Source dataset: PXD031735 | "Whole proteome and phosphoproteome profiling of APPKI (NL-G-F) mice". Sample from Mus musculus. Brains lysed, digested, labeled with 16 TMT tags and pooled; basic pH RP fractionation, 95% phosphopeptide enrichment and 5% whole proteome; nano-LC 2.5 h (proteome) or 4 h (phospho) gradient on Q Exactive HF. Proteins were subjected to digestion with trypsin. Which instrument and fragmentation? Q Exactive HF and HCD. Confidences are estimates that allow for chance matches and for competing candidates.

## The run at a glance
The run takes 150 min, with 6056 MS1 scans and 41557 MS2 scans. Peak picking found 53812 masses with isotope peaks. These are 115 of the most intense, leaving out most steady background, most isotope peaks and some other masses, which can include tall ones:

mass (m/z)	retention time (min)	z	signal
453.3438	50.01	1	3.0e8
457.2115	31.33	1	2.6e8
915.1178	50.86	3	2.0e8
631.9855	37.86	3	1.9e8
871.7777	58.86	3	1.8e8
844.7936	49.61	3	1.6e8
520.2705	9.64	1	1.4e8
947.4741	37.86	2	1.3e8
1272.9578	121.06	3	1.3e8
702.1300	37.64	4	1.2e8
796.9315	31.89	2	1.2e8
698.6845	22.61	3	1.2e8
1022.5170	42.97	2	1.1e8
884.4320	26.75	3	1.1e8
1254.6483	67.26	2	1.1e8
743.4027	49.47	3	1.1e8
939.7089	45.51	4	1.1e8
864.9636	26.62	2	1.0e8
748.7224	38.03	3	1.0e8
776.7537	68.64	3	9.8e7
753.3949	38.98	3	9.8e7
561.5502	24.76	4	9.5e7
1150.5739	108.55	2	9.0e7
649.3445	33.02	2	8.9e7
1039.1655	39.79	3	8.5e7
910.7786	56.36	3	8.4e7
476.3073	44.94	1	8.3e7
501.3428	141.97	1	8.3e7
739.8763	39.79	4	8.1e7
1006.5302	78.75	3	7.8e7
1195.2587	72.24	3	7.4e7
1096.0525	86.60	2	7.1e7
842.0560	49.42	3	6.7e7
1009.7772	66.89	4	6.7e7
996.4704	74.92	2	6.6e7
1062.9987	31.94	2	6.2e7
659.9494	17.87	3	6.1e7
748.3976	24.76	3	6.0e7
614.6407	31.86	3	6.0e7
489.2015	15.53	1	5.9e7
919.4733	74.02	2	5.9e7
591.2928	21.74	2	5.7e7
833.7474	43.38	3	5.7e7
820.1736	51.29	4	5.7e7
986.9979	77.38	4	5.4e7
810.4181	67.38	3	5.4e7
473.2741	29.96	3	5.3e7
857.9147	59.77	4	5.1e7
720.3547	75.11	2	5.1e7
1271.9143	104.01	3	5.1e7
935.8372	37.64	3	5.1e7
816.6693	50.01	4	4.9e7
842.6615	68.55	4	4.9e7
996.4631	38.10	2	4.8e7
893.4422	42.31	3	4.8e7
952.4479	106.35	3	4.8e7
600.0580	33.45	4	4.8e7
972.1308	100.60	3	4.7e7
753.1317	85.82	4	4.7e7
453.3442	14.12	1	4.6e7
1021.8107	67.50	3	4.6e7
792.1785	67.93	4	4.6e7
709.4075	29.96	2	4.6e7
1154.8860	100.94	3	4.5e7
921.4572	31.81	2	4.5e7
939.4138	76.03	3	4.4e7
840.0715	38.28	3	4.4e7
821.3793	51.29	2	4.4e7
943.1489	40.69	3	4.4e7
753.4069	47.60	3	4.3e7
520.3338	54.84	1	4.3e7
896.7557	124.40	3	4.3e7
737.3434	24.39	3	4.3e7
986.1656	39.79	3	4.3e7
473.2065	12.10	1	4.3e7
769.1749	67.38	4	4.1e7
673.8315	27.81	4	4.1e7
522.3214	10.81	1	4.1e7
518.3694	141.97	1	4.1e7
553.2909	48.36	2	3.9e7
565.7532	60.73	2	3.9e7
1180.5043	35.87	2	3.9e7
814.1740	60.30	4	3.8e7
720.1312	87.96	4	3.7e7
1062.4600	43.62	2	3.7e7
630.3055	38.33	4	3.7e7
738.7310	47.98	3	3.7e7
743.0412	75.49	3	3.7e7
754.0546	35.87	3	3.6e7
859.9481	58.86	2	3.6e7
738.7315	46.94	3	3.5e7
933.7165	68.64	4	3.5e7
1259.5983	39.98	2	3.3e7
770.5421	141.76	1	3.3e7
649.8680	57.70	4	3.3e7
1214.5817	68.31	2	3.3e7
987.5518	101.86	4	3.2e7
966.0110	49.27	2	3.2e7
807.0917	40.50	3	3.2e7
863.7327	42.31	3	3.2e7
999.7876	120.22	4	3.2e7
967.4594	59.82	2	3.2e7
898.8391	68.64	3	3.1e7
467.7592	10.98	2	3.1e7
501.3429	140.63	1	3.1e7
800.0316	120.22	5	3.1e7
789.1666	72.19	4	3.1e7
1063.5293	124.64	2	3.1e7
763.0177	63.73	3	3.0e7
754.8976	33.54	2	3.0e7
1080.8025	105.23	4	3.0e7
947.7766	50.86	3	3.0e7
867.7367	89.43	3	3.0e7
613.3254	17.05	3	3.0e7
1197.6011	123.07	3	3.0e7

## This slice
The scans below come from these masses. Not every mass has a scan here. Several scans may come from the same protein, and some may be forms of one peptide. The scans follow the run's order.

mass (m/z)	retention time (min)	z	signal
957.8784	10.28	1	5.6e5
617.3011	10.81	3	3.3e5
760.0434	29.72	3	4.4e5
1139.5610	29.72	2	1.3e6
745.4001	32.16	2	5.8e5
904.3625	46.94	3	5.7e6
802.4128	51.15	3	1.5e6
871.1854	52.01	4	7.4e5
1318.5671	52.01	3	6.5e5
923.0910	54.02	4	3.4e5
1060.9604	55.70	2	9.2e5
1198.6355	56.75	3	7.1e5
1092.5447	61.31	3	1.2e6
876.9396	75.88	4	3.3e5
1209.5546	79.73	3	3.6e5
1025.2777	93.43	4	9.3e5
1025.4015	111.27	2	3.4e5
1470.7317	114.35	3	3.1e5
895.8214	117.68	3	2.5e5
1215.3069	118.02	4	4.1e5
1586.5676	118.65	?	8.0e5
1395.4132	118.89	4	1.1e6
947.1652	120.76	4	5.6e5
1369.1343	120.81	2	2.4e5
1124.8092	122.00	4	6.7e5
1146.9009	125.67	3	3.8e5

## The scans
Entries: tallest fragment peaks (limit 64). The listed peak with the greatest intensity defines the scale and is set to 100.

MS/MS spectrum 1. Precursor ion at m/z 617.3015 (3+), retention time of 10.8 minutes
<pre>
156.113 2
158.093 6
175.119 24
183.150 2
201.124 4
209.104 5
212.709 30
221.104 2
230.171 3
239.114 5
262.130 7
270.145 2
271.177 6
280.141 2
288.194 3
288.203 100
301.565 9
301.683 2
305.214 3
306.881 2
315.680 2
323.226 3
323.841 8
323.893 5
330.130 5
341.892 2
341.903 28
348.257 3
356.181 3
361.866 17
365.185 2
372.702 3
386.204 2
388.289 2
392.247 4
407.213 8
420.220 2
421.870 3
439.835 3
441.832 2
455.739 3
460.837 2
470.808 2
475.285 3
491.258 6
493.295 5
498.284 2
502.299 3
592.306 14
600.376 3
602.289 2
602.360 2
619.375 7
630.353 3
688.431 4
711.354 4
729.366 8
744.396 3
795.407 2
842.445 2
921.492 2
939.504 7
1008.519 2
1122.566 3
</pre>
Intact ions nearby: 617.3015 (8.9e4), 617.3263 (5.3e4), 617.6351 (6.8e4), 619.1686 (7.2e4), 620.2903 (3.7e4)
Best candidate: (tmtpro)-STHNS(ph)PIHTATGSR (secure)
Fragment assignments: y1-NH3 (158.093) | y1 (175.119) | tag ion (305.214) | b3^2+ (315.680) | y7-H2O^2+ (356.181) | y7^2+ (365.185) | b4^2+ (372.702) | b1 (392.247) | b5-H3PO4^2+ (407.213) | y4 (420.220) | b6-H3PO4^2+ (455.739) | b2-H2O (475.285) | y5 (491.258) | b2 (493.295) | y6 (592.306) | a3 (602.360) | b3 (630.353) | y7-H2O (711.354) | y7 (729.366) | b4 (744.396) | y8 (842.445) | y9-H2O (921.492) | y9 (939.504) | y10-H3PO4 (1008.519) | y11-H3PO4 (1122.566)

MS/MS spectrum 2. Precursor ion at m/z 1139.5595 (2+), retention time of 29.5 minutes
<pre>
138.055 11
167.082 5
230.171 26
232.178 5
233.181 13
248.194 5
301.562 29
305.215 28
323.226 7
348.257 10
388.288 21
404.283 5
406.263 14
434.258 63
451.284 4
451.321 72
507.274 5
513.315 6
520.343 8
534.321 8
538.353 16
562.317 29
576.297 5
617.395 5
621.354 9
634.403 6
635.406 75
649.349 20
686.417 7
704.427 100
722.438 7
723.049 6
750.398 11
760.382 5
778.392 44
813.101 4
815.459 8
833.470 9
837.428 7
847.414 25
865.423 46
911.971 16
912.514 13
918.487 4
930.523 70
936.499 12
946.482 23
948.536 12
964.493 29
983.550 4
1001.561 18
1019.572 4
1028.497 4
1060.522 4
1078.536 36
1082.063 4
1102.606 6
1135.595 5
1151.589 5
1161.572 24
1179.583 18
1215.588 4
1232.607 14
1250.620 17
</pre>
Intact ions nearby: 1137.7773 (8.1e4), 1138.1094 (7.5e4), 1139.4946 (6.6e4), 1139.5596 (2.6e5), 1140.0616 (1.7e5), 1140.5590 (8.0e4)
Best candidate: (tmtpro)-EQSESVNTAPES(ph)PSK(tmtpro) (secure)
Fragment assignments: tag ion (305.215) | a1 (406.263) | b1 (434.258) | y1 (451.321) | y2-H2O (520.343) | a2 (534.321) | y2 (538.353) | b2 (562.317) | y3-H2O (617.395) | a3 (621.354) | y3 (635.406) | b3 (649.349) | y4-H3PO4 (704.427) | a4 (750.398) | b4-H2O (760.382) | b4 (778.392) | y5-H3PO4 (833.470) | a5 (837.428) | b5-H2O (847.414) | b5 (865.423) | y6-H3PO4 (930.523) | a6 (936.499) | b6-H2O (946.482) | b6 (964.493) | y7-H3PO4 (1001.561) | y6 (1028.497) | b7-H2O (1060.522) | b7 (1078.536) | y8-H3PO4 (1102.606) | a8 (1151.589) | b8-H2O (1161.572) | b8 (1179.583) | b9-H2O (1232.607) | b9 (1250.620)

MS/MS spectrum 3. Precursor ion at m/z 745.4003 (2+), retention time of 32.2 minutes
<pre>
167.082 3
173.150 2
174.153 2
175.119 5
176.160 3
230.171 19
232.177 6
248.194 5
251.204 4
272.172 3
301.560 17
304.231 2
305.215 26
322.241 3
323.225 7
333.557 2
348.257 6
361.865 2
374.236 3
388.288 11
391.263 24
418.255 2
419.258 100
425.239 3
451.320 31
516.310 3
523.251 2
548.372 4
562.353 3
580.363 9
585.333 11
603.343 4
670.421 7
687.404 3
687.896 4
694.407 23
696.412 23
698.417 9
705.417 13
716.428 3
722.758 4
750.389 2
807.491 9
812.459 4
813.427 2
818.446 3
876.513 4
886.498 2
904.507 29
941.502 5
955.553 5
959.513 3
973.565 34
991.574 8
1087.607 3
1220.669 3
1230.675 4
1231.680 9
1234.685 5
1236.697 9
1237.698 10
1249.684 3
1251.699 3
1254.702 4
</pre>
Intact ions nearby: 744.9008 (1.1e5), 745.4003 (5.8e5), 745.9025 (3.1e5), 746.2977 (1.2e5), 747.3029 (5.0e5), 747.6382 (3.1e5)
Best candidate: (tmtpro)-NPS(ph)INEK(tmtpro) (probable)
Fragment assignments: tag ion (305.215) | a1 (391.263) | b1 (419.258) | y1 (451.320) | b2 (516.310) | y2-H2O (562.353) | y2 (580.363) | b3-H3PO4 (585.333) | y3 (694.407) | parent-H3PO4^2+ (696.412) | b4-H3PO4 (698.417) | y4 (807.491) | b5-H3PO4 (812.459) | y5-H3PO4 (876.513) | b6-H3PO4 (941.502) | y6-H3PO4 (973.565)

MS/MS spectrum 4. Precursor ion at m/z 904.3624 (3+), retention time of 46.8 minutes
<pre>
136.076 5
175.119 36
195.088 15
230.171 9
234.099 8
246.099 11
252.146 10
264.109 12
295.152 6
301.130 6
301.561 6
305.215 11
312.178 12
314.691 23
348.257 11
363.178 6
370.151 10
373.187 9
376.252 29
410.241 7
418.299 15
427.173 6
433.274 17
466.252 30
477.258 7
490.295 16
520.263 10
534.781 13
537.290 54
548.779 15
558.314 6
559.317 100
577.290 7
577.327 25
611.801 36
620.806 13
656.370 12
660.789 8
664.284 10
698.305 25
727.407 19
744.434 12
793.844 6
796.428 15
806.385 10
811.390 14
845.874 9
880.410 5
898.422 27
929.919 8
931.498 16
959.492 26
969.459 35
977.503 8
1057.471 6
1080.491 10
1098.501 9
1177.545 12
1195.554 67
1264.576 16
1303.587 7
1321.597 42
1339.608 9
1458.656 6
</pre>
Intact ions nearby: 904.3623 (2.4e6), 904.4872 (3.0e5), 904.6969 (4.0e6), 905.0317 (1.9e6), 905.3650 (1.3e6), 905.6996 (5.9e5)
Best candidate: [+304.2071]-AGGS[+79.9663]PAS[+79.9663]YHGS[+79.9663]PEASLC[+58.0055]PQHR (uncertain) / [+304.2071]-AGGSPAS[+79.9663]Y[+79.9663]HGS[+79.9663]PEASLC[+58.0055]PQHR (outside chance) / [+304.2071]-AGGS[+79.9663]PASY[+79.9663]HGS[+79.9663]PEASLC[+58.0055]PQHR (outside chance)
These differ only in where the modification sits.
Fragment assignments (top candidate): imm. Y (136.076) | y1 (175.119) | HG internal (195.088) | y2-NH3 (295.152) | YH internal (301.130) | tag ion (305.215) | y2 (312.178) | a1 (348.257) | PQH internal (363.178) | b1 (376.252) | b2 (433.274) | b3 (490.295) | y4-NH3 (520.263) | y4 (537.290) | b4-H3PO4 (559.317) | b5-H3PO4 (656.370) | y5 (698.305) | b6-H3PO4 (727.407) | y6 (811.390) | y7-H2O (880.410) | y7 (898.422) | y8 (969.459) | b8-H3PO4 (1057.471) | y9-H2O (1080.491) | y9 (1098.501) | y10-H2O (1177.545) | y10 (1195.554) | y11-H3PO4 (1264.576) | y12-H3PO4 (1321.597) | y13-H3PO4 (1458.656)

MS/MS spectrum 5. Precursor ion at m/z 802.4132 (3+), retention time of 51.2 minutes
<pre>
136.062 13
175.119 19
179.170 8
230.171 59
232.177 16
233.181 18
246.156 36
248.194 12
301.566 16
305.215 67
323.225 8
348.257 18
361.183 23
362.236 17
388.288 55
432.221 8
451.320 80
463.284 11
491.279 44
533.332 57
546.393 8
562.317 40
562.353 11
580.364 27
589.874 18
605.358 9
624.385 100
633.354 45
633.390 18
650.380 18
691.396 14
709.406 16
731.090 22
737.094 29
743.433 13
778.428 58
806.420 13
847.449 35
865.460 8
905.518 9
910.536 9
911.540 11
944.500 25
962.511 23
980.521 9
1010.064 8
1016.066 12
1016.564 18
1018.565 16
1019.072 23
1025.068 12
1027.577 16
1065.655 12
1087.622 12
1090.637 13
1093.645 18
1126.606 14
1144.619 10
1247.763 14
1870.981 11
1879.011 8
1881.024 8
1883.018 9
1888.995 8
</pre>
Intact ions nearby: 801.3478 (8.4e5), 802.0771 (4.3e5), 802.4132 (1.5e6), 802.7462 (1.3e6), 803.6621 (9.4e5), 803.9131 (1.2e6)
Best candidate: (tmtpro)-GEAAK(tmtpro)LS(ph)PSS(ph)EEK(tmtpro) (probable) / (tmtpro)-GEAAK(tmtpro)LS(ph)PS(ph)SEEK(tmtpro) (outside chance)
These differ only in where the modification sits.
Fragment assignments (top candidate): tag ion (305.215) | b1 (362.236) | y1 (451.320) | a2 (463.284) | b2 (491.279) | b5^2+ (533.332) | K(tmtpro)L internal (546.393) | b3 (562.317) | y2-H2O (562.353) | y2 (580.364) | b6^2+ (589.874) | a4 (605.358) | b7-H3PO4^2+ (624.385) | b4 (633.354) | y3-H2O (691.396) | y3 (709.406) | y4-H3PO4 (778.428) | y5-H3PO4 (865.460) | y6-H3PO4 (962.511) | b5 (1065.655) | b7-H3PO4 (1247.763)

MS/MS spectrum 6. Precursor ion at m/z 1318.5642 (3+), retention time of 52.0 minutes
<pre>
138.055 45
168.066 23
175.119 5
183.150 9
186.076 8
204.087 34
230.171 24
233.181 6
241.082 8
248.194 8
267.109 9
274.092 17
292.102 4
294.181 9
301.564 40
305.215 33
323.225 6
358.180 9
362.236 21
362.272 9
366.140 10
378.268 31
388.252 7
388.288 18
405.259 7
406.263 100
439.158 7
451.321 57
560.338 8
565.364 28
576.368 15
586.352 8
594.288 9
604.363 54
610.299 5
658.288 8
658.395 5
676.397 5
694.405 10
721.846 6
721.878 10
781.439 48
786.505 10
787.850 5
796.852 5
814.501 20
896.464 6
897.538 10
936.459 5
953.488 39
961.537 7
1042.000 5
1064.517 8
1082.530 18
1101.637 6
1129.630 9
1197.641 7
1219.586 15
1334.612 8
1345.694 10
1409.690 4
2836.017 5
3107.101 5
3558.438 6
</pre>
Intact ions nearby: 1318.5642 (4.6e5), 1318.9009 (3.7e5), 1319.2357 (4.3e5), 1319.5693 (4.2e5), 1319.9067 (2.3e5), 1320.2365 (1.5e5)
Best candidate: (tmtpro)-TPTPLM(ox)ANDS(ph)TETSEAGEEEEDHEGDSENK(tmtpro) (uncertain) / (tmtpro)-TPTPLM(ox)ANDSTETS(ph)EAGEEEEDHEGDSENK(tmtpro) (outside chance) / (tmtpro)-TPTPLM(ox)ANDST(ph)ETSEAGEEEEDHEGDSENK(tmtpro) (outside chance) / (tmtpro)-TPTPLM(ox)ANDSTET(ph)SEAGEEEEDHEGDSENK(tmtpro) (outside chance)
These differ only in where the modification sits.
Fragment assignments (top candidate): HE internal (267.109) | tag ion (305.215) | PLM(ox) internal (358.180) | a1 (378.268) | b1 (406.263) | DHEG internal (439.158) | y1 (451.321) | y2 (565.364) | a3 (576.368) | b3-H2O (586.352) | b3 (604.363) | y8^2+ (610.299) | PLM(ox)AND internal (658.288) | y3-H2O (676.397) | y3 (694.405) | y4 (781.439) | a5 (786.505) | y11-H2O^2+ (787.850) | y11^2+ (796.852) | b5 (814.501) | y5 (896.464) | b6-CH4SO (897.538) | y6-NH3 (936.459) | y6 (953.488) | b6 (961.537) | y7-H2O (1064.517) | y7 (1082.530) | b9-CH4SO (1197.641) | y8 (1219.586) | y9 (1334.612)

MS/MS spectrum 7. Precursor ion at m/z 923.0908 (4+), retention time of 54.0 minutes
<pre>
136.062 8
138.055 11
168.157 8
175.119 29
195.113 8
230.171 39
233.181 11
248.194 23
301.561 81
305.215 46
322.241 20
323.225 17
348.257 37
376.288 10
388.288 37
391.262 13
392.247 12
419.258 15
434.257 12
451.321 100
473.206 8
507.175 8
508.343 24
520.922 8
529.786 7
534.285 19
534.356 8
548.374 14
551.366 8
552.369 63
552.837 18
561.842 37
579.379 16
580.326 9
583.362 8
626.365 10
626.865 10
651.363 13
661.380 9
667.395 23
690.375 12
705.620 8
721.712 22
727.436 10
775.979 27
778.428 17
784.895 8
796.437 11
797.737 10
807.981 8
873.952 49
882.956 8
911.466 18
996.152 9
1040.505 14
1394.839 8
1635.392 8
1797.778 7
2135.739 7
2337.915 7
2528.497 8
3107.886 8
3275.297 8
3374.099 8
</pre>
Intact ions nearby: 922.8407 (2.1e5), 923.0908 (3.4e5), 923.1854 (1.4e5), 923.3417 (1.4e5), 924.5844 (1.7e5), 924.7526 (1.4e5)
Best candidate: no reliable match

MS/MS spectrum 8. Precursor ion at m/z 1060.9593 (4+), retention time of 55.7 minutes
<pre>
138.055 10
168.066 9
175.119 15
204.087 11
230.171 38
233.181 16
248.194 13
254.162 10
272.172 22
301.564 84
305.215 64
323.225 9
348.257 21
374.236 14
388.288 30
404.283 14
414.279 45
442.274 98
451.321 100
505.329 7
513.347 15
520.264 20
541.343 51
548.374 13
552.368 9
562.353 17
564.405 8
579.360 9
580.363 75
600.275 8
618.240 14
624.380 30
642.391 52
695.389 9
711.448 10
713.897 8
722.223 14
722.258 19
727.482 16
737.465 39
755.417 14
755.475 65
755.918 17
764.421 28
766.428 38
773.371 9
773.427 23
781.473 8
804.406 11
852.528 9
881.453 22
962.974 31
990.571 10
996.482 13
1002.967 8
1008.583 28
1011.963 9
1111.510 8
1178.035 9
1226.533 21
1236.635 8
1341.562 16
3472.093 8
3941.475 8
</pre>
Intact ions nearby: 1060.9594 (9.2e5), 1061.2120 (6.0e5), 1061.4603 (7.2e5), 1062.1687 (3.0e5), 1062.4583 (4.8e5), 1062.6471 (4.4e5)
Best candidate: (tmtpro)-HVTLPSS(ph)PRS(ph)NT(ph)PM(ox)GDK(tmtpro)DDDDDDDADEK(tmtpro) (favoured) / (tmtpro)-HVTLPS(ph)SPRS(ph)NT(ph)PM(ox)GDK(tmtpro)DDDDDDDADEK(tmtpro) (outside chance)
These differ only in where the modification sits.
Fragment assignments (top candidate): PR internal (254.162) | tag ion (305.215) | a1 (414.279) | b1 (442.274) | y1 (451.321) | a2 (513.347) | b2 (541.343) | y2-H2O (562.353) | y2 (580.363) | b3-H2O (624.380) | b3 (642.391) | y3 (695.389) | a4 (727.482) | b4-H2O (737.465) | b4 (755.475) | y4 (766.428) | b5 (852.528) | y5 (881.453) | y6 (996.482) | b7-H3PO4 (1008.583) | y7 (1111.510) | y8 (1226.533) | y9 (1341.562)

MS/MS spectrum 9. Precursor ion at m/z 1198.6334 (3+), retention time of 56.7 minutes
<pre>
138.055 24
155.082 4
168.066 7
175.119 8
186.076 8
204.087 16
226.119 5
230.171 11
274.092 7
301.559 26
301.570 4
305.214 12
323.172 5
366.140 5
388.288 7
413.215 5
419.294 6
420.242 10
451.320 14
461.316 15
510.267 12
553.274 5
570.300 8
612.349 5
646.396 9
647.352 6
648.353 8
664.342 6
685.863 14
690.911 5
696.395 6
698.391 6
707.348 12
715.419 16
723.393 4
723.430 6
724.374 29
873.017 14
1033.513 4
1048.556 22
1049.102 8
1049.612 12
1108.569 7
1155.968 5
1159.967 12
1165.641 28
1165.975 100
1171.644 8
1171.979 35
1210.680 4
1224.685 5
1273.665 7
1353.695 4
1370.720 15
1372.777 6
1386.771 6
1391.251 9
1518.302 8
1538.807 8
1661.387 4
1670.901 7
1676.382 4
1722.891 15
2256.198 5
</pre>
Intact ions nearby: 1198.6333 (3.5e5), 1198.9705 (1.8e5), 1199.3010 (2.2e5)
Best candidate: (tmtpro)-RANS(ph)VQAARPAPAPVPSPAPPQPVQPGPPGGSR selected as M+1 (uncertain) / (tmtpro)-RANS(ph)VQ(deam)AARPAPAPVPSPAPPQPVQPGPPGGSR (uncertain)
Either deamidation, or the instrument picked a heavier isotope.
Fragment assignments (top candidate): y1 (175.119) | tag ion (305.214) | PPQ internal (323.172) | b1 (461.316) | y6-NH3 (553.274) | y6 (570.300) | b3 (646.396) | PPQPVQ internal (647.352) | PPQPVQ internal M+1 (648.353) | y14^2+ (685.863) | y8-NH3 (707.348) | b4-H3PO4 (715.419) | y8 (724.374) | y11 (1048.556) | parent-H3PO4^3+ (1165.641) | parent-H3PO4^3+ M+1 (1165.975) | y13 (1273.665) | y14-NH3 (1353.695) | y14 (1370.720) | y16 (1538.807) | y18 (1722.891)

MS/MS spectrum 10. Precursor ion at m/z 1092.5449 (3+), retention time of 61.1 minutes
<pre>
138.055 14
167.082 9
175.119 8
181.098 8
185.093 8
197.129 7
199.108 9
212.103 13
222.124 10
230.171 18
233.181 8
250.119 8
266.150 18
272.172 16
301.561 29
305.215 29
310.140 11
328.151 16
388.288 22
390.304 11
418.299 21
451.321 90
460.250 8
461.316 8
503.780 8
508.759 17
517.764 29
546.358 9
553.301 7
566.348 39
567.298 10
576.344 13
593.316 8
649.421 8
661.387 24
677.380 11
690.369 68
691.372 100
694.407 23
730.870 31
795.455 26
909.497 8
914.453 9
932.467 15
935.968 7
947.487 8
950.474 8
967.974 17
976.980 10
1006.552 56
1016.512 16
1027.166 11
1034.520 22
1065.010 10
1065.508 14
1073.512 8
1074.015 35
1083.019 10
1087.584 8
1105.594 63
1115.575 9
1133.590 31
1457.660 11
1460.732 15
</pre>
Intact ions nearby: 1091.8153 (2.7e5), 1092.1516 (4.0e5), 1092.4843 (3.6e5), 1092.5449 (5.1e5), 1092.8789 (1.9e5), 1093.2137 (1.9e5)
Best candidate: (tmtpro)-RDDGQASVPTEISGTSPVS(ph)PNTQDK(tmtpro) selected as M+1 (favoured) / (tmtpro)-RDDGQASVPTEISGTS(ph)PVSPNTQDK(tmtpro) selected as M+1 (outside chance) / (tmtpro)-RDDGQASVPTEISGT(ph)SPVSPNTQDK(tmtpro) selected as M+1 (outside chance)
These differ only in where the modification sits.
Fragment assignments (top candidate): SP-H2O internal (167.082) | PT-H2O internal (181.098) | SP internal (185.093) | VP internal (197.129) | PT internal (199.108) | PN internal (212.103) | tag ion (305.215) | PTE-H2O internal (310.140) | PTE internal (328.151) | y1 (451.321) | b1 (461.316) | y6^2+ (503.780) | b7-H2O^2+ (508.759) | b7^2+ (517.764) | y2 (566.348) | b8^2+ (567.298) | b2 (576.344) | y3-NH3 (677.380) | b3 (691.372) | y3 (694.407) | b11^2+ (730.870) | y4 (795.455) | y5 (909.497) | b6 (947.487) | y6 (1006.552) | b7-H2O (1016.512) | b7 (1034.520) | a8 (1105.594) | b8-H2O (1115.575) | b8 (1133.590) | b11 (1460.732)

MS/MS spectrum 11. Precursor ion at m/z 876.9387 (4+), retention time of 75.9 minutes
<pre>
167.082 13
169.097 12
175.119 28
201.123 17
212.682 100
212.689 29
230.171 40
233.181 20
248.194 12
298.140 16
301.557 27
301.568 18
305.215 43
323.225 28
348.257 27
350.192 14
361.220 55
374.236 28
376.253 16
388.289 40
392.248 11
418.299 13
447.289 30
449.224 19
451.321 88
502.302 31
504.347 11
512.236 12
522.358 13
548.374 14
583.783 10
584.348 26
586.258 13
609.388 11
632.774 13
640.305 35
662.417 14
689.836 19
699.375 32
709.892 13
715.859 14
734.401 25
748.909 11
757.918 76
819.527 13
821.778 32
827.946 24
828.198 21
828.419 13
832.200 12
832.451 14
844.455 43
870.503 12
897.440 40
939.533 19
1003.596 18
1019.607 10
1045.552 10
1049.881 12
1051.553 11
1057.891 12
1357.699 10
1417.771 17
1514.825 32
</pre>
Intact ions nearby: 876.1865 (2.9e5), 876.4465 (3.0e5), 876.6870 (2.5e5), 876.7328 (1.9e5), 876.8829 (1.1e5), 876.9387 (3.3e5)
Best candidate: (tmtpro)-AAHDES(ph)PGNNVVDISVPPTTDGQRPNK(tmtpro) selected as M+1 (probable)
Fragment assignments: tag ion (305.215) | a1 (348.257) | b4^2+ (350.192) | b1 (376.253) | b2 (447.289) | b6-H3PO4^2+ (449.224) | y1 (451.321) | y6^2+ (502.302) | PPTTD internal (512.236) | b3 (584.348) | b10-H3PO4^2+ (640.305) | y3 (662.417) | b11-H3PO4^2+ (689.836) | b4 (699.375) | y11-H2O^2+ (748.909) | y11^2+ (757.918) | b5 (828.419) | b6-H3PO4 (897.440) | y6 (1003.596) | y10 (1417.771) | y11 (1514.825)

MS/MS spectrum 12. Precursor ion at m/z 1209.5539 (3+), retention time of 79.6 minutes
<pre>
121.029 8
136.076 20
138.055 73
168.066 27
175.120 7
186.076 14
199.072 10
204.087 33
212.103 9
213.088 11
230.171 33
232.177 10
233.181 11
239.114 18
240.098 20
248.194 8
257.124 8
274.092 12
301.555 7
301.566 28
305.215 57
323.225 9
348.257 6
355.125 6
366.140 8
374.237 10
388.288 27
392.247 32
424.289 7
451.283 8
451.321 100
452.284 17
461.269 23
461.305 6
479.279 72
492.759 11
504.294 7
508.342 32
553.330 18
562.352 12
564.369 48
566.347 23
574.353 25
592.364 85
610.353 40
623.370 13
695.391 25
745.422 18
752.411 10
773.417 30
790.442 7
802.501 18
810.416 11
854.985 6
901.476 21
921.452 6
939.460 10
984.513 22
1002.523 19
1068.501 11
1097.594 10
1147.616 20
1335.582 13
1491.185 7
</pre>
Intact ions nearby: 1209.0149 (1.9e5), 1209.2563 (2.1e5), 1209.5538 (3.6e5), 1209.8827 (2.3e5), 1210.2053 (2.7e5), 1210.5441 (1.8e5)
Best candidate: (tmtpro)-SSLPITEDEK(tmtpro)EEES(ph)S(ph)EEEDEDK(tmtpro) (secure)
Fragment assignments: tag ion (305.215) | b1 (392.247) | a2 (451.283) | y1 (451.321) | b2-H2O (461.269) | b2 (479.279) | EK(tmtpro) internal (562.352) | a3 (564.369) | y2 (566.347) | b3-H2O (574.353) | b3 (592.364) | y3 (695.391) | b5 (802.501) | y4 (810.416) | b10^2+ (854.985) | y5-H2O (921.452) | y5 (939.460) | y6 (1068.501) | b8 (1147.616) | b17-H2O^2+ (1335.582)

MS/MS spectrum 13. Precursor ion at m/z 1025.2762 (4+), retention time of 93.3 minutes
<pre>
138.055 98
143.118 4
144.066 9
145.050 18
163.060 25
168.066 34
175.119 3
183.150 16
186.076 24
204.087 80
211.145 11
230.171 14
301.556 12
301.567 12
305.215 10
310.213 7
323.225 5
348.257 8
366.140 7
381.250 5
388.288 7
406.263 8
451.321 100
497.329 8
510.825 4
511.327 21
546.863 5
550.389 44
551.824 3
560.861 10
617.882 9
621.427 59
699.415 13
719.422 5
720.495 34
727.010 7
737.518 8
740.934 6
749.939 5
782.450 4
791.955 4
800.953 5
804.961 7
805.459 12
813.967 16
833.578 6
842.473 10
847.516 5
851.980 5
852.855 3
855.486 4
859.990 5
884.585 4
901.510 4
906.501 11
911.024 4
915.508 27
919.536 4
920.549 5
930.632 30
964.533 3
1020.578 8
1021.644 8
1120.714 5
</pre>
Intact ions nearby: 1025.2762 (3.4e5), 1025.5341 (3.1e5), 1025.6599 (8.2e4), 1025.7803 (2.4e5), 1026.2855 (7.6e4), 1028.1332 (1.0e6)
Best candidate: (tmtpro)-K(tmtpro)FHVN(HexNAc2Hex7)YTQPLVAVK(tmtpro) selected as M+1 (probable)
Fragment assignments: HexNAc fragment oxonium (138.055) | HexNAc fragment oxonium (144.066) | HexNAc-2H2O oxonium (168.066) | PL-CO internal (183.150) | HexNAc-H2O oxonium (186.076) | HexNAc oxonium (204.087) | PL internal (211.145) | tag ion (305.215) | PLV internal (310.213) | HexHexNAc oxonium (366.140) | PLVA internal (381.250) | y1 (451.321) | b3^2+ (511.327) | y2 (550.389) | b4^2+ (560.861) | b5^2+ (617.882) | y3 (621.427) | b6^2+ (699.415) | y4 (720.495) | b1 (737.518) | b7-H2O^2+ (740.934) | b7^2+ (749.939) | b8-H2O^2+ (804.961) | b8-NH3^2+ (805.459) | b8^2+ (813.967) | y5 (833.578) | Y0^3+ (852.855) | b2 (884.585) | Y1^3+ (920.549) | y6 (930.632) | b3 (1021.644) | b4 (1120.714)

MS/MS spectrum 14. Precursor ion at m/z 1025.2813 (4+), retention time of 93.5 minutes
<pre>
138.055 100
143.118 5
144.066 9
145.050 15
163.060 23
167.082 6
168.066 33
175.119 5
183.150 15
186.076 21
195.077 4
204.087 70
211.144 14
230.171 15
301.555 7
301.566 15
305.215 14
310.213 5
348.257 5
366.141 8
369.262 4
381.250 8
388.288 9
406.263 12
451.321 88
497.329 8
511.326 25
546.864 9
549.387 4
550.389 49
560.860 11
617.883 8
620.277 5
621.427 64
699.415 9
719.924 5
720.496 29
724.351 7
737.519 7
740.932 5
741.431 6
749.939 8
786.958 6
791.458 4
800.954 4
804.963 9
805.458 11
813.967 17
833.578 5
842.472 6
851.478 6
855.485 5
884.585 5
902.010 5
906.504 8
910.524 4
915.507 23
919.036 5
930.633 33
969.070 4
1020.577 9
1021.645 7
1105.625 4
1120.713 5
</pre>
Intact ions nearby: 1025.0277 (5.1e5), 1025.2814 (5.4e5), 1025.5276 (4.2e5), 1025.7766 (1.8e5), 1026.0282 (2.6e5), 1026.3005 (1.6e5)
Best candidate: no peptide assigned

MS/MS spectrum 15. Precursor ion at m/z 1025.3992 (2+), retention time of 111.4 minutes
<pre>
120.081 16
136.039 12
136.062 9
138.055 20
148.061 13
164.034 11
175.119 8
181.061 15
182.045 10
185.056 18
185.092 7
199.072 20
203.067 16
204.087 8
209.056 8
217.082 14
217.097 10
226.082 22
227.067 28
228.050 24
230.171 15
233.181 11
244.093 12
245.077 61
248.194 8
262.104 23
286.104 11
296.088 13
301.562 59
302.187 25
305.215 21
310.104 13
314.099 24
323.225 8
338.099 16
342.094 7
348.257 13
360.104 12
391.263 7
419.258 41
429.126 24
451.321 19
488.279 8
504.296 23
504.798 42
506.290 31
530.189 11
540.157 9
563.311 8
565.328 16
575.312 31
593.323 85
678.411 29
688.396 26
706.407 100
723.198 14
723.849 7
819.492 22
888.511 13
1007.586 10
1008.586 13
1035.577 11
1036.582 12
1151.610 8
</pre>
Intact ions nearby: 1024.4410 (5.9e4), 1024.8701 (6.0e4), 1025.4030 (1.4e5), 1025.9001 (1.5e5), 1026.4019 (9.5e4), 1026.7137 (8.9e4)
Best candidate: (tmtpro)-NSSLLS(ph)FDS(ph)EDENE (secure)
Fragment assignments: imm. F (120.081) | y1 (148.061) | y2-H2O (244.093) | y2-NH3 (245.077) | y2 (262.104) | tag ion (305.215) | a1 (391.263) | b1 (419.258) | b2-H2O (488.279) | b2 (506.290) | a3 (565.328) | b3-H2O (575.312) | b3 (593.323) | a4 (678.411) | b4-H2O (688.396) | b4 (706.407) | b5 (819.492) | b6-H3PO4 (888.511) | b7-H3PO4 (1035.577) | b7-H3PO4 M+1 (1036.582)

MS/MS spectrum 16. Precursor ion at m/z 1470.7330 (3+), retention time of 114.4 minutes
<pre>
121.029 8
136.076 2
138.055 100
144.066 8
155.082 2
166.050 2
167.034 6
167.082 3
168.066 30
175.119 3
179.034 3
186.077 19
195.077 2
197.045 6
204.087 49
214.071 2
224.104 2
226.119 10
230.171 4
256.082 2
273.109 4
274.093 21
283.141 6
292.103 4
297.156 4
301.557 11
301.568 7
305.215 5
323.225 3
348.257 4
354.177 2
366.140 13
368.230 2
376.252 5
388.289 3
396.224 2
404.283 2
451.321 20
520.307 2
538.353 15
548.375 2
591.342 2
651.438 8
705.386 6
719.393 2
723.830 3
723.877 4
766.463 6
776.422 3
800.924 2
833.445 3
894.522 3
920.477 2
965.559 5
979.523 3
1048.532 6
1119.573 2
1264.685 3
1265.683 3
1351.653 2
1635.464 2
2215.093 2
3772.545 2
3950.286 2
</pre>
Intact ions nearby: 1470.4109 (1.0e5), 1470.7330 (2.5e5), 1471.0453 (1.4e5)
Best candidate: (tmtpro)-ASGAGGAGSQAYS(ph)PGQPQGLLGPQAYGQGFGGGQAQDLSK(tmtpro) selected as M+1 (favoured) / (tmtpro)-ASGAGGAGSQAYSPGQPQGLLGPQAY(ph)GQGFGGGQAQDLSK(tmtpro) selected as M+1 (outside chance)
These differ only in where the modification sits.
Fragment assignments (top candidate): imm. Y (136.076) | PGQ internal (283.141) | PQA internal (297.156) | tag ion (305.215) | a1 (348.257) | QPQ internal (354.177) | b1 (376.252) | PQGL internal (396.224) | y1 (451.321) | b3 (520.307) | y2 (538.353) | b4 (591.342) | y3 (651.438) | b6 (705.386) | y4 (766.463) | b7 (776.422) | b8 (833.445) | y5 (894.522) | b9 (920.477) | y6 (965.559) | b10 (1048.532) | b11 (1119.573) | y10 (1264.685) | y10 M+1 (1265.683) | b13-H3PO4 (1351.653)

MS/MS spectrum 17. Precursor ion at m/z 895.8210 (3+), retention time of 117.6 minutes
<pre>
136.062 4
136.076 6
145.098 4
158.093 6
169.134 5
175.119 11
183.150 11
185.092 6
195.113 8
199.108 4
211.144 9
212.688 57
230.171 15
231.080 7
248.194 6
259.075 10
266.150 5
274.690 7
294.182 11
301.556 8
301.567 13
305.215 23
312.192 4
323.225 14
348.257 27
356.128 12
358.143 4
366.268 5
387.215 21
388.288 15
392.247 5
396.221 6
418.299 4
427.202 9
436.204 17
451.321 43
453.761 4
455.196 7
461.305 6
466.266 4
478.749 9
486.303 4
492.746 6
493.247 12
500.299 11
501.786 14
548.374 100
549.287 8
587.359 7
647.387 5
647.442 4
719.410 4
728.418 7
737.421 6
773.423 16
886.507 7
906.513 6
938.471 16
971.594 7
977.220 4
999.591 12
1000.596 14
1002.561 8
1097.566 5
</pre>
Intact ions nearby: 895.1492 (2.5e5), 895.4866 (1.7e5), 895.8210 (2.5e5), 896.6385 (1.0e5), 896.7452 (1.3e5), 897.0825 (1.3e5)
Best candidate: [+304.2071]-RGS[+79.9663]ADIIPLTATTPPC[+58.0055]VPK[+304.2071] selected as M+2 (probable)
Fragment assignments: IP-CO internal (183.150) | PP internal (195.113) | TP internal (199.108) | IP internal (211.144) | PC[+58.0055]-CO internal (231.080) | PC[+58.0055] internal (259.075) | y2^2+ (274.690) | b3-H3PO4^2+ (294.182) | tag ion (305.215) | PLT internal (312.192) | PPC[+58.0055] internal (356.128) | PC[+58.0055]V internal (358.143) | b5-H3PO4^2+ (387.215) | y4-NH3^2+ (396.221) | b5-H2O^2+ (427.202) | b5^2+ (436.204) | y1 (451.321) | PPC[+58.0055]V internal (455.196) | b6^2+ (492.746) | b6^2+ M+1 (493.247) | b7-H3PO4^2+ (500.299) | y6^2+ (501.786) | y2 (548.374) | b7^2+ (549.287) | b3-H3PO4 (587.359) | y3 (647.442) | b5-H3PO4 (773.423) | b6-H3PO4 (886.507) | b7-H3PO4 (999.591) | b7-H3PO4 M+1 (1000.596) | y6 (1002.561) | b7 (1097.566)

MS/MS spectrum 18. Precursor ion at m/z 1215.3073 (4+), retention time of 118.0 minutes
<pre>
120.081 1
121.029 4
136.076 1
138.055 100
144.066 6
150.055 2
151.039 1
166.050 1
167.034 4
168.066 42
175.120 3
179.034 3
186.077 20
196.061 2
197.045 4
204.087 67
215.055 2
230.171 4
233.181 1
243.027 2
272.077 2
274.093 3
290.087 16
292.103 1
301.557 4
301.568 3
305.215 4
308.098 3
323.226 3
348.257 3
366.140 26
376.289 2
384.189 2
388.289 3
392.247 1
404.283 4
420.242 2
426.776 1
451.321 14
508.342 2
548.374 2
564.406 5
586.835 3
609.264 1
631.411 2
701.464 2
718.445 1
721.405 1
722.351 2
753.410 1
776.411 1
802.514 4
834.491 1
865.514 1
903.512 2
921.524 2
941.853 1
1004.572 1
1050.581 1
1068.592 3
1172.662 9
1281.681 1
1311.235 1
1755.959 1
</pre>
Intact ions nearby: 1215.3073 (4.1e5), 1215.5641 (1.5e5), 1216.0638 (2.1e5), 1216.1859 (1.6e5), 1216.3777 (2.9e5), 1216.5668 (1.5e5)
Best candidate: no confident match

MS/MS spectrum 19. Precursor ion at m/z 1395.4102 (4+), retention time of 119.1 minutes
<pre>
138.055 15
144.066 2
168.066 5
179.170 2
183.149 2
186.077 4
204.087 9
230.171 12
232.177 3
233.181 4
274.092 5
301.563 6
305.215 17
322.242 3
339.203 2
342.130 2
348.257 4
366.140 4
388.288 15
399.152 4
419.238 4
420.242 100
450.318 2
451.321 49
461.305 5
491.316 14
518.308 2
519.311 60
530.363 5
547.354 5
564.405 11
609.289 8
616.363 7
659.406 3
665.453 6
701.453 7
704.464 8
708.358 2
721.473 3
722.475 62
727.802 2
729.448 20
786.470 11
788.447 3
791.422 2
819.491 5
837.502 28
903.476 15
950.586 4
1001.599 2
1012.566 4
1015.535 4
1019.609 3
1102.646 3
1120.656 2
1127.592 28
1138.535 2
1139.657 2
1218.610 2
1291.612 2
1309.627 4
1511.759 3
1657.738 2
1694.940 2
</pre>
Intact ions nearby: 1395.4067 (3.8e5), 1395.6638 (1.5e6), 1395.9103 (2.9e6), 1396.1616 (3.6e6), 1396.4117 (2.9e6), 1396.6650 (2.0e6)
Best candidate: no reliable match

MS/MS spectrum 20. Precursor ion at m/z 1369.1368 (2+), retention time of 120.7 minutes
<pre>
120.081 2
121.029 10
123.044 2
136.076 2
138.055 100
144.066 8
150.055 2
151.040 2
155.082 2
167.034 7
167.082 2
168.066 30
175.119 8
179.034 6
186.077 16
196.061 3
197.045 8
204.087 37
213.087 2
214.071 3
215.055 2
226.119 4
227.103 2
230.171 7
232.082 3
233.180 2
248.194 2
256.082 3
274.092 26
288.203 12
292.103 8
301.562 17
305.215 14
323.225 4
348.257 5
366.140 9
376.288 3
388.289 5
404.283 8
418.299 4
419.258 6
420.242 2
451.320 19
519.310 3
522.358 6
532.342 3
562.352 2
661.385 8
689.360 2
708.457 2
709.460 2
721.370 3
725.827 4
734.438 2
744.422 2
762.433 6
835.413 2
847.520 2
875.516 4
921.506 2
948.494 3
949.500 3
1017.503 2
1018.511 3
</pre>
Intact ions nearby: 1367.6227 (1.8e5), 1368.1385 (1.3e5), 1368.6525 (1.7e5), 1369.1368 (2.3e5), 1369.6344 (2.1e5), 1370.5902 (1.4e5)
Best candidate: (tmtpro)-NLETLPSFS(ph)S(ph)DEEDSVAK(tmtpro) selected as M+1 (outside chance) / (tmtpro)-NLETLPS(ph)FSS(ph)DEEDSVAK(tmtpro) selected as M+1 (outside chance) / (tmtpro)-NLETLPS(ph)FS(ph)SDEEDSVAK(tmtpro) selected as M+1 (outside chance) / (tmtpro)-NLETLPSFSS(ph)DEEDS(ph)VAK(tmtpro) selected as M+1 (outside chance)
These differ only in where the modification sits.
Fragment assignments (top candidate): imm. F (120.081) | tag ion (305.215) | b1 (419.258) | y1 (451.320) | y2 (522.358) | b2 (532.342) | b3 (661.385) | y4 (708.457) | y4 M+1 (709.460) | a4 (734.438) | b4-H2O (744.422) | b4 (762.433) | a5 (847.520) | b5 (875.516)

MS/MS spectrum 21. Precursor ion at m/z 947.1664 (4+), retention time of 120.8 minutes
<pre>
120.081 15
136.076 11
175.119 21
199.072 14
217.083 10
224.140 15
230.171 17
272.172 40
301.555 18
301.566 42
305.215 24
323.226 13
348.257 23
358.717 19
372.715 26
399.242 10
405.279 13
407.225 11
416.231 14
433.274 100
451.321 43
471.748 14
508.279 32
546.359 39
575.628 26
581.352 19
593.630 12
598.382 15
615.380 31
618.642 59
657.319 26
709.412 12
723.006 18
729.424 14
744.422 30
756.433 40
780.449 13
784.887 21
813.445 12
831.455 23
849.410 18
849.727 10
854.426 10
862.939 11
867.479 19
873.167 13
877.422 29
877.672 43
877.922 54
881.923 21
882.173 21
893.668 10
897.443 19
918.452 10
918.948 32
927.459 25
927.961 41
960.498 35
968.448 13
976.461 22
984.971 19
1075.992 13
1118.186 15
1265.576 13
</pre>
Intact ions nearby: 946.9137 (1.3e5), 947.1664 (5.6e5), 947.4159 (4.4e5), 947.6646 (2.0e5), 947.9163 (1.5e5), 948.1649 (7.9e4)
Best candidate: (tmtpro)-QLS(ph)ESES(ph)SLEM(ox)DDERYFNEMSAQGLRPR selected as M+1 (uncertain) / (tmtpro)-QLS(ph)ESESS(ph)LEM(ox)DDERYFNEMSAQGLRPR selected as M+1 (outside chance)
These differ only in where the modification sits.
Fragment assignments (top candidate): imm. F (120.081) | imm. Y (136.076) | y1 (175.119) | ES-H2O internal (199.072) | ES internal (217.083) | y2 (272.172) | tag ion (305.215) | y7^2+ (399.242) | a1 (405.279) | b1 (433.274) | y9^2+ (508.279) | b2 (546.359) | y14^3+ (575.628) | y5-NH3 (581.352) | y5 (598.382) | b3-H3PO4 (615.380) | y15^3+ (618.642) | y6-NH3 (709.412) | b4-H3PO4 (744.422) | y7-NH3 (780.449) | y13^2+ (784.887) | b5-H3PO4 (831.455) | y14-NH3^2+ (854.426) | y14^2+ (862.939) | y8-NH3 (867.479) | y15-H2O^2+ (918.452) | y15-NH3^2+ (918.948) | y15^2+ (927.459) | y15^2+ M+1 (927.961) | b6-H3PO4 (960.498) | y16-NH3^2+ (976.461) | y16^2+ (984.971)

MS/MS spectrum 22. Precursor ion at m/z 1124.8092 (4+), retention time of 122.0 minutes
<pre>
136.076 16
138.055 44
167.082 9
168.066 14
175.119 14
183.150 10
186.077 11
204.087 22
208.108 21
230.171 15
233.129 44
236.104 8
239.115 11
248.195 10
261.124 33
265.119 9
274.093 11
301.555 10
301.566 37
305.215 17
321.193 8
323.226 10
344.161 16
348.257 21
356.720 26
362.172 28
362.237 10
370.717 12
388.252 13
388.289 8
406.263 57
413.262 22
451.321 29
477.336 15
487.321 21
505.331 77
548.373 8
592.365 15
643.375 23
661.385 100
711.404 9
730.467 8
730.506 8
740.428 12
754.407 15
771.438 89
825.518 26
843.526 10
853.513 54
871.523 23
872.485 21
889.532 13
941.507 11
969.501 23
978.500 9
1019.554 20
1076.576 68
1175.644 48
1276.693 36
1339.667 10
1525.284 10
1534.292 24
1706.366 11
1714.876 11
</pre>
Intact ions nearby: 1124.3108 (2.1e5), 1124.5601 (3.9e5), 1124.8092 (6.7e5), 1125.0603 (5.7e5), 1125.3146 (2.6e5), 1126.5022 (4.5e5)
Best candidate: (tmtpro)-TVSS(ph)PIPYTPSPSSSRPIS(ph)PGLSYASHTVGFTPPTSLTR selected as M+2 (favoured) / (tmtpro)-TVSS(ph)PIPYTPSPSSS(ph)RPISPGLSYASHTVGFTPPTSLTR selected as M+2 (outside chance)
These differ only in where the modification sits.
Fragment assignments (top candidate): imm. Y (136.076) | y1 (175.119) | PY-CO internal (233.129) | HT internal (239.115) | PY internal (261.124) | YT internal (265.119) | tag ion (305.215) | PYT-H2O internal (344.161) | PYT internal (362.172) | b1 (406.263) | a2 (477.336) | b2-H2O (487.321) | b2 (505.331) | b3 (592.365) | b4-H3PO4 (661.385) | y7-NH3 (754.407) | y7 (771.438) | b6-H3PO4 (871.523) | y8 (872.485) | a6 (941.507) | b6 (969.501) | y9 (1019.554) | y10 (1076.576) | y11 (1175.644) | y12 (1276.693)

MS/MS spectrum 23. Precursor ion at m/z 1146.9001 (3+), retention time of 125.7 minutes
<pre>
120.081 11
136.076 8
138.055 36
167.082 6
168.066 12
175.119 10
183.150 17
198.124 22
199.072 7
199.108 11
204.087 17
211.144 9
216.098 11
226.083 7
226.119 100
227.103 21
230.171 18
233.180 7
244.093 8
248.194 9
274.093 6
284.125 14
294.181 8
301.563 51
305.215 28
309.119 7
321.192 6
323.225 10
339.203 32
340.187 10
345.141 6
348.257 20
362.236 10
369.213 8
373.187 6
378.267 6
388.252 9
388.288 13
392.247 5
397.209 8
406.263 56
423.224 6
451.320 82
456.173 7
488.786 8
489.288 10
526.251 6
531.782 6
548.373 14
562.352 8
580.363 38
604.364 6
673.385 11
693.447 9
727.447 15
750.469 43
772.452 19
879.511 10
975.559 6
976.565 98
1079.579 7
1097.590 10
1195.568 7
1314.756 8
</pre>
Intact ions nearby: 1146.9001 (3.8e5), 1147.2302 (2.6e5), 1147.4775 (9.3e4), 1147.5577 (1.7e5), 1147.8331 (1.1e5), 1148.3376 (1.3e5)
Best candidate: (tmtpro)-TPTS(ph)VNQT(ph)PIETNEFPQLPEGLEK(tmtpro) selected as M+1 (probable)
Fragment assignments: imm. F (120.081) | PEG internal (284.125) | tag ion (305.215) | PQL internal (339.203) | PIE internal (340.187) | ETN internal (345.141) | FPQ internal (373.187) | a1 (378.267) | LPEG internal (397.209) | b1 (406.263) | y1 (451.320) | y6^2+ (488.786) | y6^2+ M+1 (489.288) | PEGLE internal (526.251) | y2-H2O (562.352) | y2 (580.363) | b3 (604.364) | b4-H3PO4 (673.385) | y3 (693.447) | y4 (750.469) | b5-H3PO4 (772.452) | y5 (879.511) | y6 (976.565) | b8-H3PO4 (1195.568) | y9 (1314.756)

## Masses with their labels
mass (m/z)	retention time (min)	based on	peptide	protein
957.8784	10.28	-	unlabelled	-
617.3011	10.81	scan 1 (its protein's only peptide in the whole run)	(tmtpro)-STHNS(ph)PIHTATGSR	C2cd5 (or a close relative) (rests on one peptide)
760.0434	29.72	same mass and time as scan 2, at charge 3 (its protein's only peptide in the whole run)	(tmtpro)-EQSESVNTAPES(ph)PSK(tmtpro)	Brap (rests on one peptide)
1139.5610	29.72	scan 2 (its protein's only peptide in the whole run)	(tmtpro)-EQSESVNTAPES(ph)PSK(tmtpro)	Brap (rests on one peptide)
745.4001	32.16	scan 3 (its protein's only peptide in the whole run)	(tmtpro)-NPS(ph)INEK(tmtpro)	Ipcef1 (rests on one peptide)
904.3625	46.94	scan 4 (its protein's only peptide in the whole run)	[+304.2071]-AGGS[+79.9663]PAS[+79.9663]YHGS[+79.9663]PEASLC[+58.0055]PQHR (site uncertain)	Epn2 (rests on one peptide)
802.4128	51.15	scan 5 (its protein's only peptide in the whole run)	(tmtpro)-GEAAK(tmtpro)LS(ph)PSS(ph)EEK(tmtpro) (site uncertain)	Dnajb2 (rests on one peptide)
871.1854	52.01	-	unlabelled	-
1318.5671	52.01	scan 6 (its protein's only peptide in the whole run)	(tmtpro)-TPTPLM(ox)ANDS(ph)TETSEAGEEEEDHEGDSENK(tmtpro) (site uncertain)	Vat1l (rests on one peptide)
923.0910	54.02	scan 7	unlabelled	-
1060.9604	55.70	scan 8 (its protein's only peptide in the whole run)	(tmtpro)-HVTLPSS(ph)PRS(ph)NT(ph)PM(ox)GDK(tmtpro)DDDDDDDADEK(tmtpro) (site uncertain)	Ubr4 (rests on one peptide)
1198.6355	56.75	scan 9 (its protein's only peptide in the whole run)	(tmtpro)-RANS(ph)VQAARPAPAPVPSPAPPQPVQPGPPGGSR selected as M+1 (uncertain)	Rph3a (rests on one peptide)
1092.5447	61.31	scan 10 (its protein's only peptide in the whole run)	(tmtpro)-RDDGQASVPTEISGTSPVS(ph)PNTQDK(tmtpro) selected as M+1 (site uncertain)	Bltp1 (rests on one peptide)
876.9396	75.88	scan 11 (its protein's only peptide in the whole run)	(tmtpro)-AAHDES(ph)PGNNVVDISVPPTTDGQRPNK(tmtpro) selected as M+1	Rab11b (rests on one peptide)
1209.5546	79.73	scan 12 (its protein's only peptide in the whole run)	(tmtpro)-SSLPITEDEK(tmtpro)EEES(ph)S(ph)EEEDEDK(tmtpro)	Arid4a (rests on one peptide)
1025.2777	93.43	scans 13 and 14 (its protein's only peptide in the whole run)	(tmtpro)-K(tmtpro)FHVN(HexNAc2Hex7)YTQPLVAVK(tmtpro) selected as M+1	Atp1b2 (rests on one peptide)
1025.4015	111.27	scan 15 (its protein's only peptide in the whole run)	(tmtpro)-NSSLLS(ph)FDS(ph)EDENE	Uncharacterized protein KIAA1143 homolog (Q8K039) (rests on one peptide)
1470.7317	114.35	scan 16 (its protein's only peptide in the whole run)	(tmtpro)-ASGAGGAGSQAYS(ph)PGQPQGLLGPQAYGQGFGGGQAQDLSK(tmtpro) selected as M+1 (site uncertain)	Prr12 (rests on one peptide)
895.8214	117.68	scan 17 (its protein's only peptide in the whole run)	[+304.2071]-RGS[+79.9663]ADIIPLTATTPPC[+58.0055]VPK[+304.2071] selected as M+2	Sh3pxd2a (rests on one peptide)
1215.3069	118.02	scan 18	unlabelled	-
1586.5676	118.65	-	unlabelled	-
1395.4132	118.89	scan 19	unlabelled	-
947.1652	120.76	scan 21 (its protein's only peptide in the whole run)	(tmtpro)-QLS(ph)ESES(ph)SLEM(ox)DDERYFNEMSAQGLRPR selected as M+1 (site uncertain)	Ccdc6 (rests on one peptide)
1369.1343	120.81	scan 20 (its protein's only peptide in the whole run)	(tmtpro)-NLETLPSFS(ph)S(ph)DEEDSVAK(tmtpro) selected as M+1 (only a guess)	Prr12, if the peptide is right (rests on one peptide)
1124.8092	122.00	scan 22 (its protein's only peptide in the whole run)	(tmtpro)-TVSS(ph)PIPYTPSPSSSRPIS(ph)PGLSYASHTVGFTPPTSLTR selected as M+2 (site uncertain)	Ccdc6 (rests on one peptide)
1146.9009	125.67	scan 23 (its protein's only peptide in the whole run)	(tmtpro)-TPTS(ph)VNQT(ph)PIETNEFPQLPEGLEK(tmtpro) selected as M+1	Bltp1 (rests on one peptide)

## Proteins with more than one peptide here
- Scans 10 and 23: 2 peptides of Bridge-like lipid transfer protein family member 1 (Bltp1, A2AAE1). These scans cover residues 1272-1296 and 2950-2973 of its 5005 residues.
- Scans 21 and 22: 2 peptides of Coiled-coil domain-containing protein 6 (Ccdc6, D3YZP9). These scans cover residues 314-380 of its 469 residues.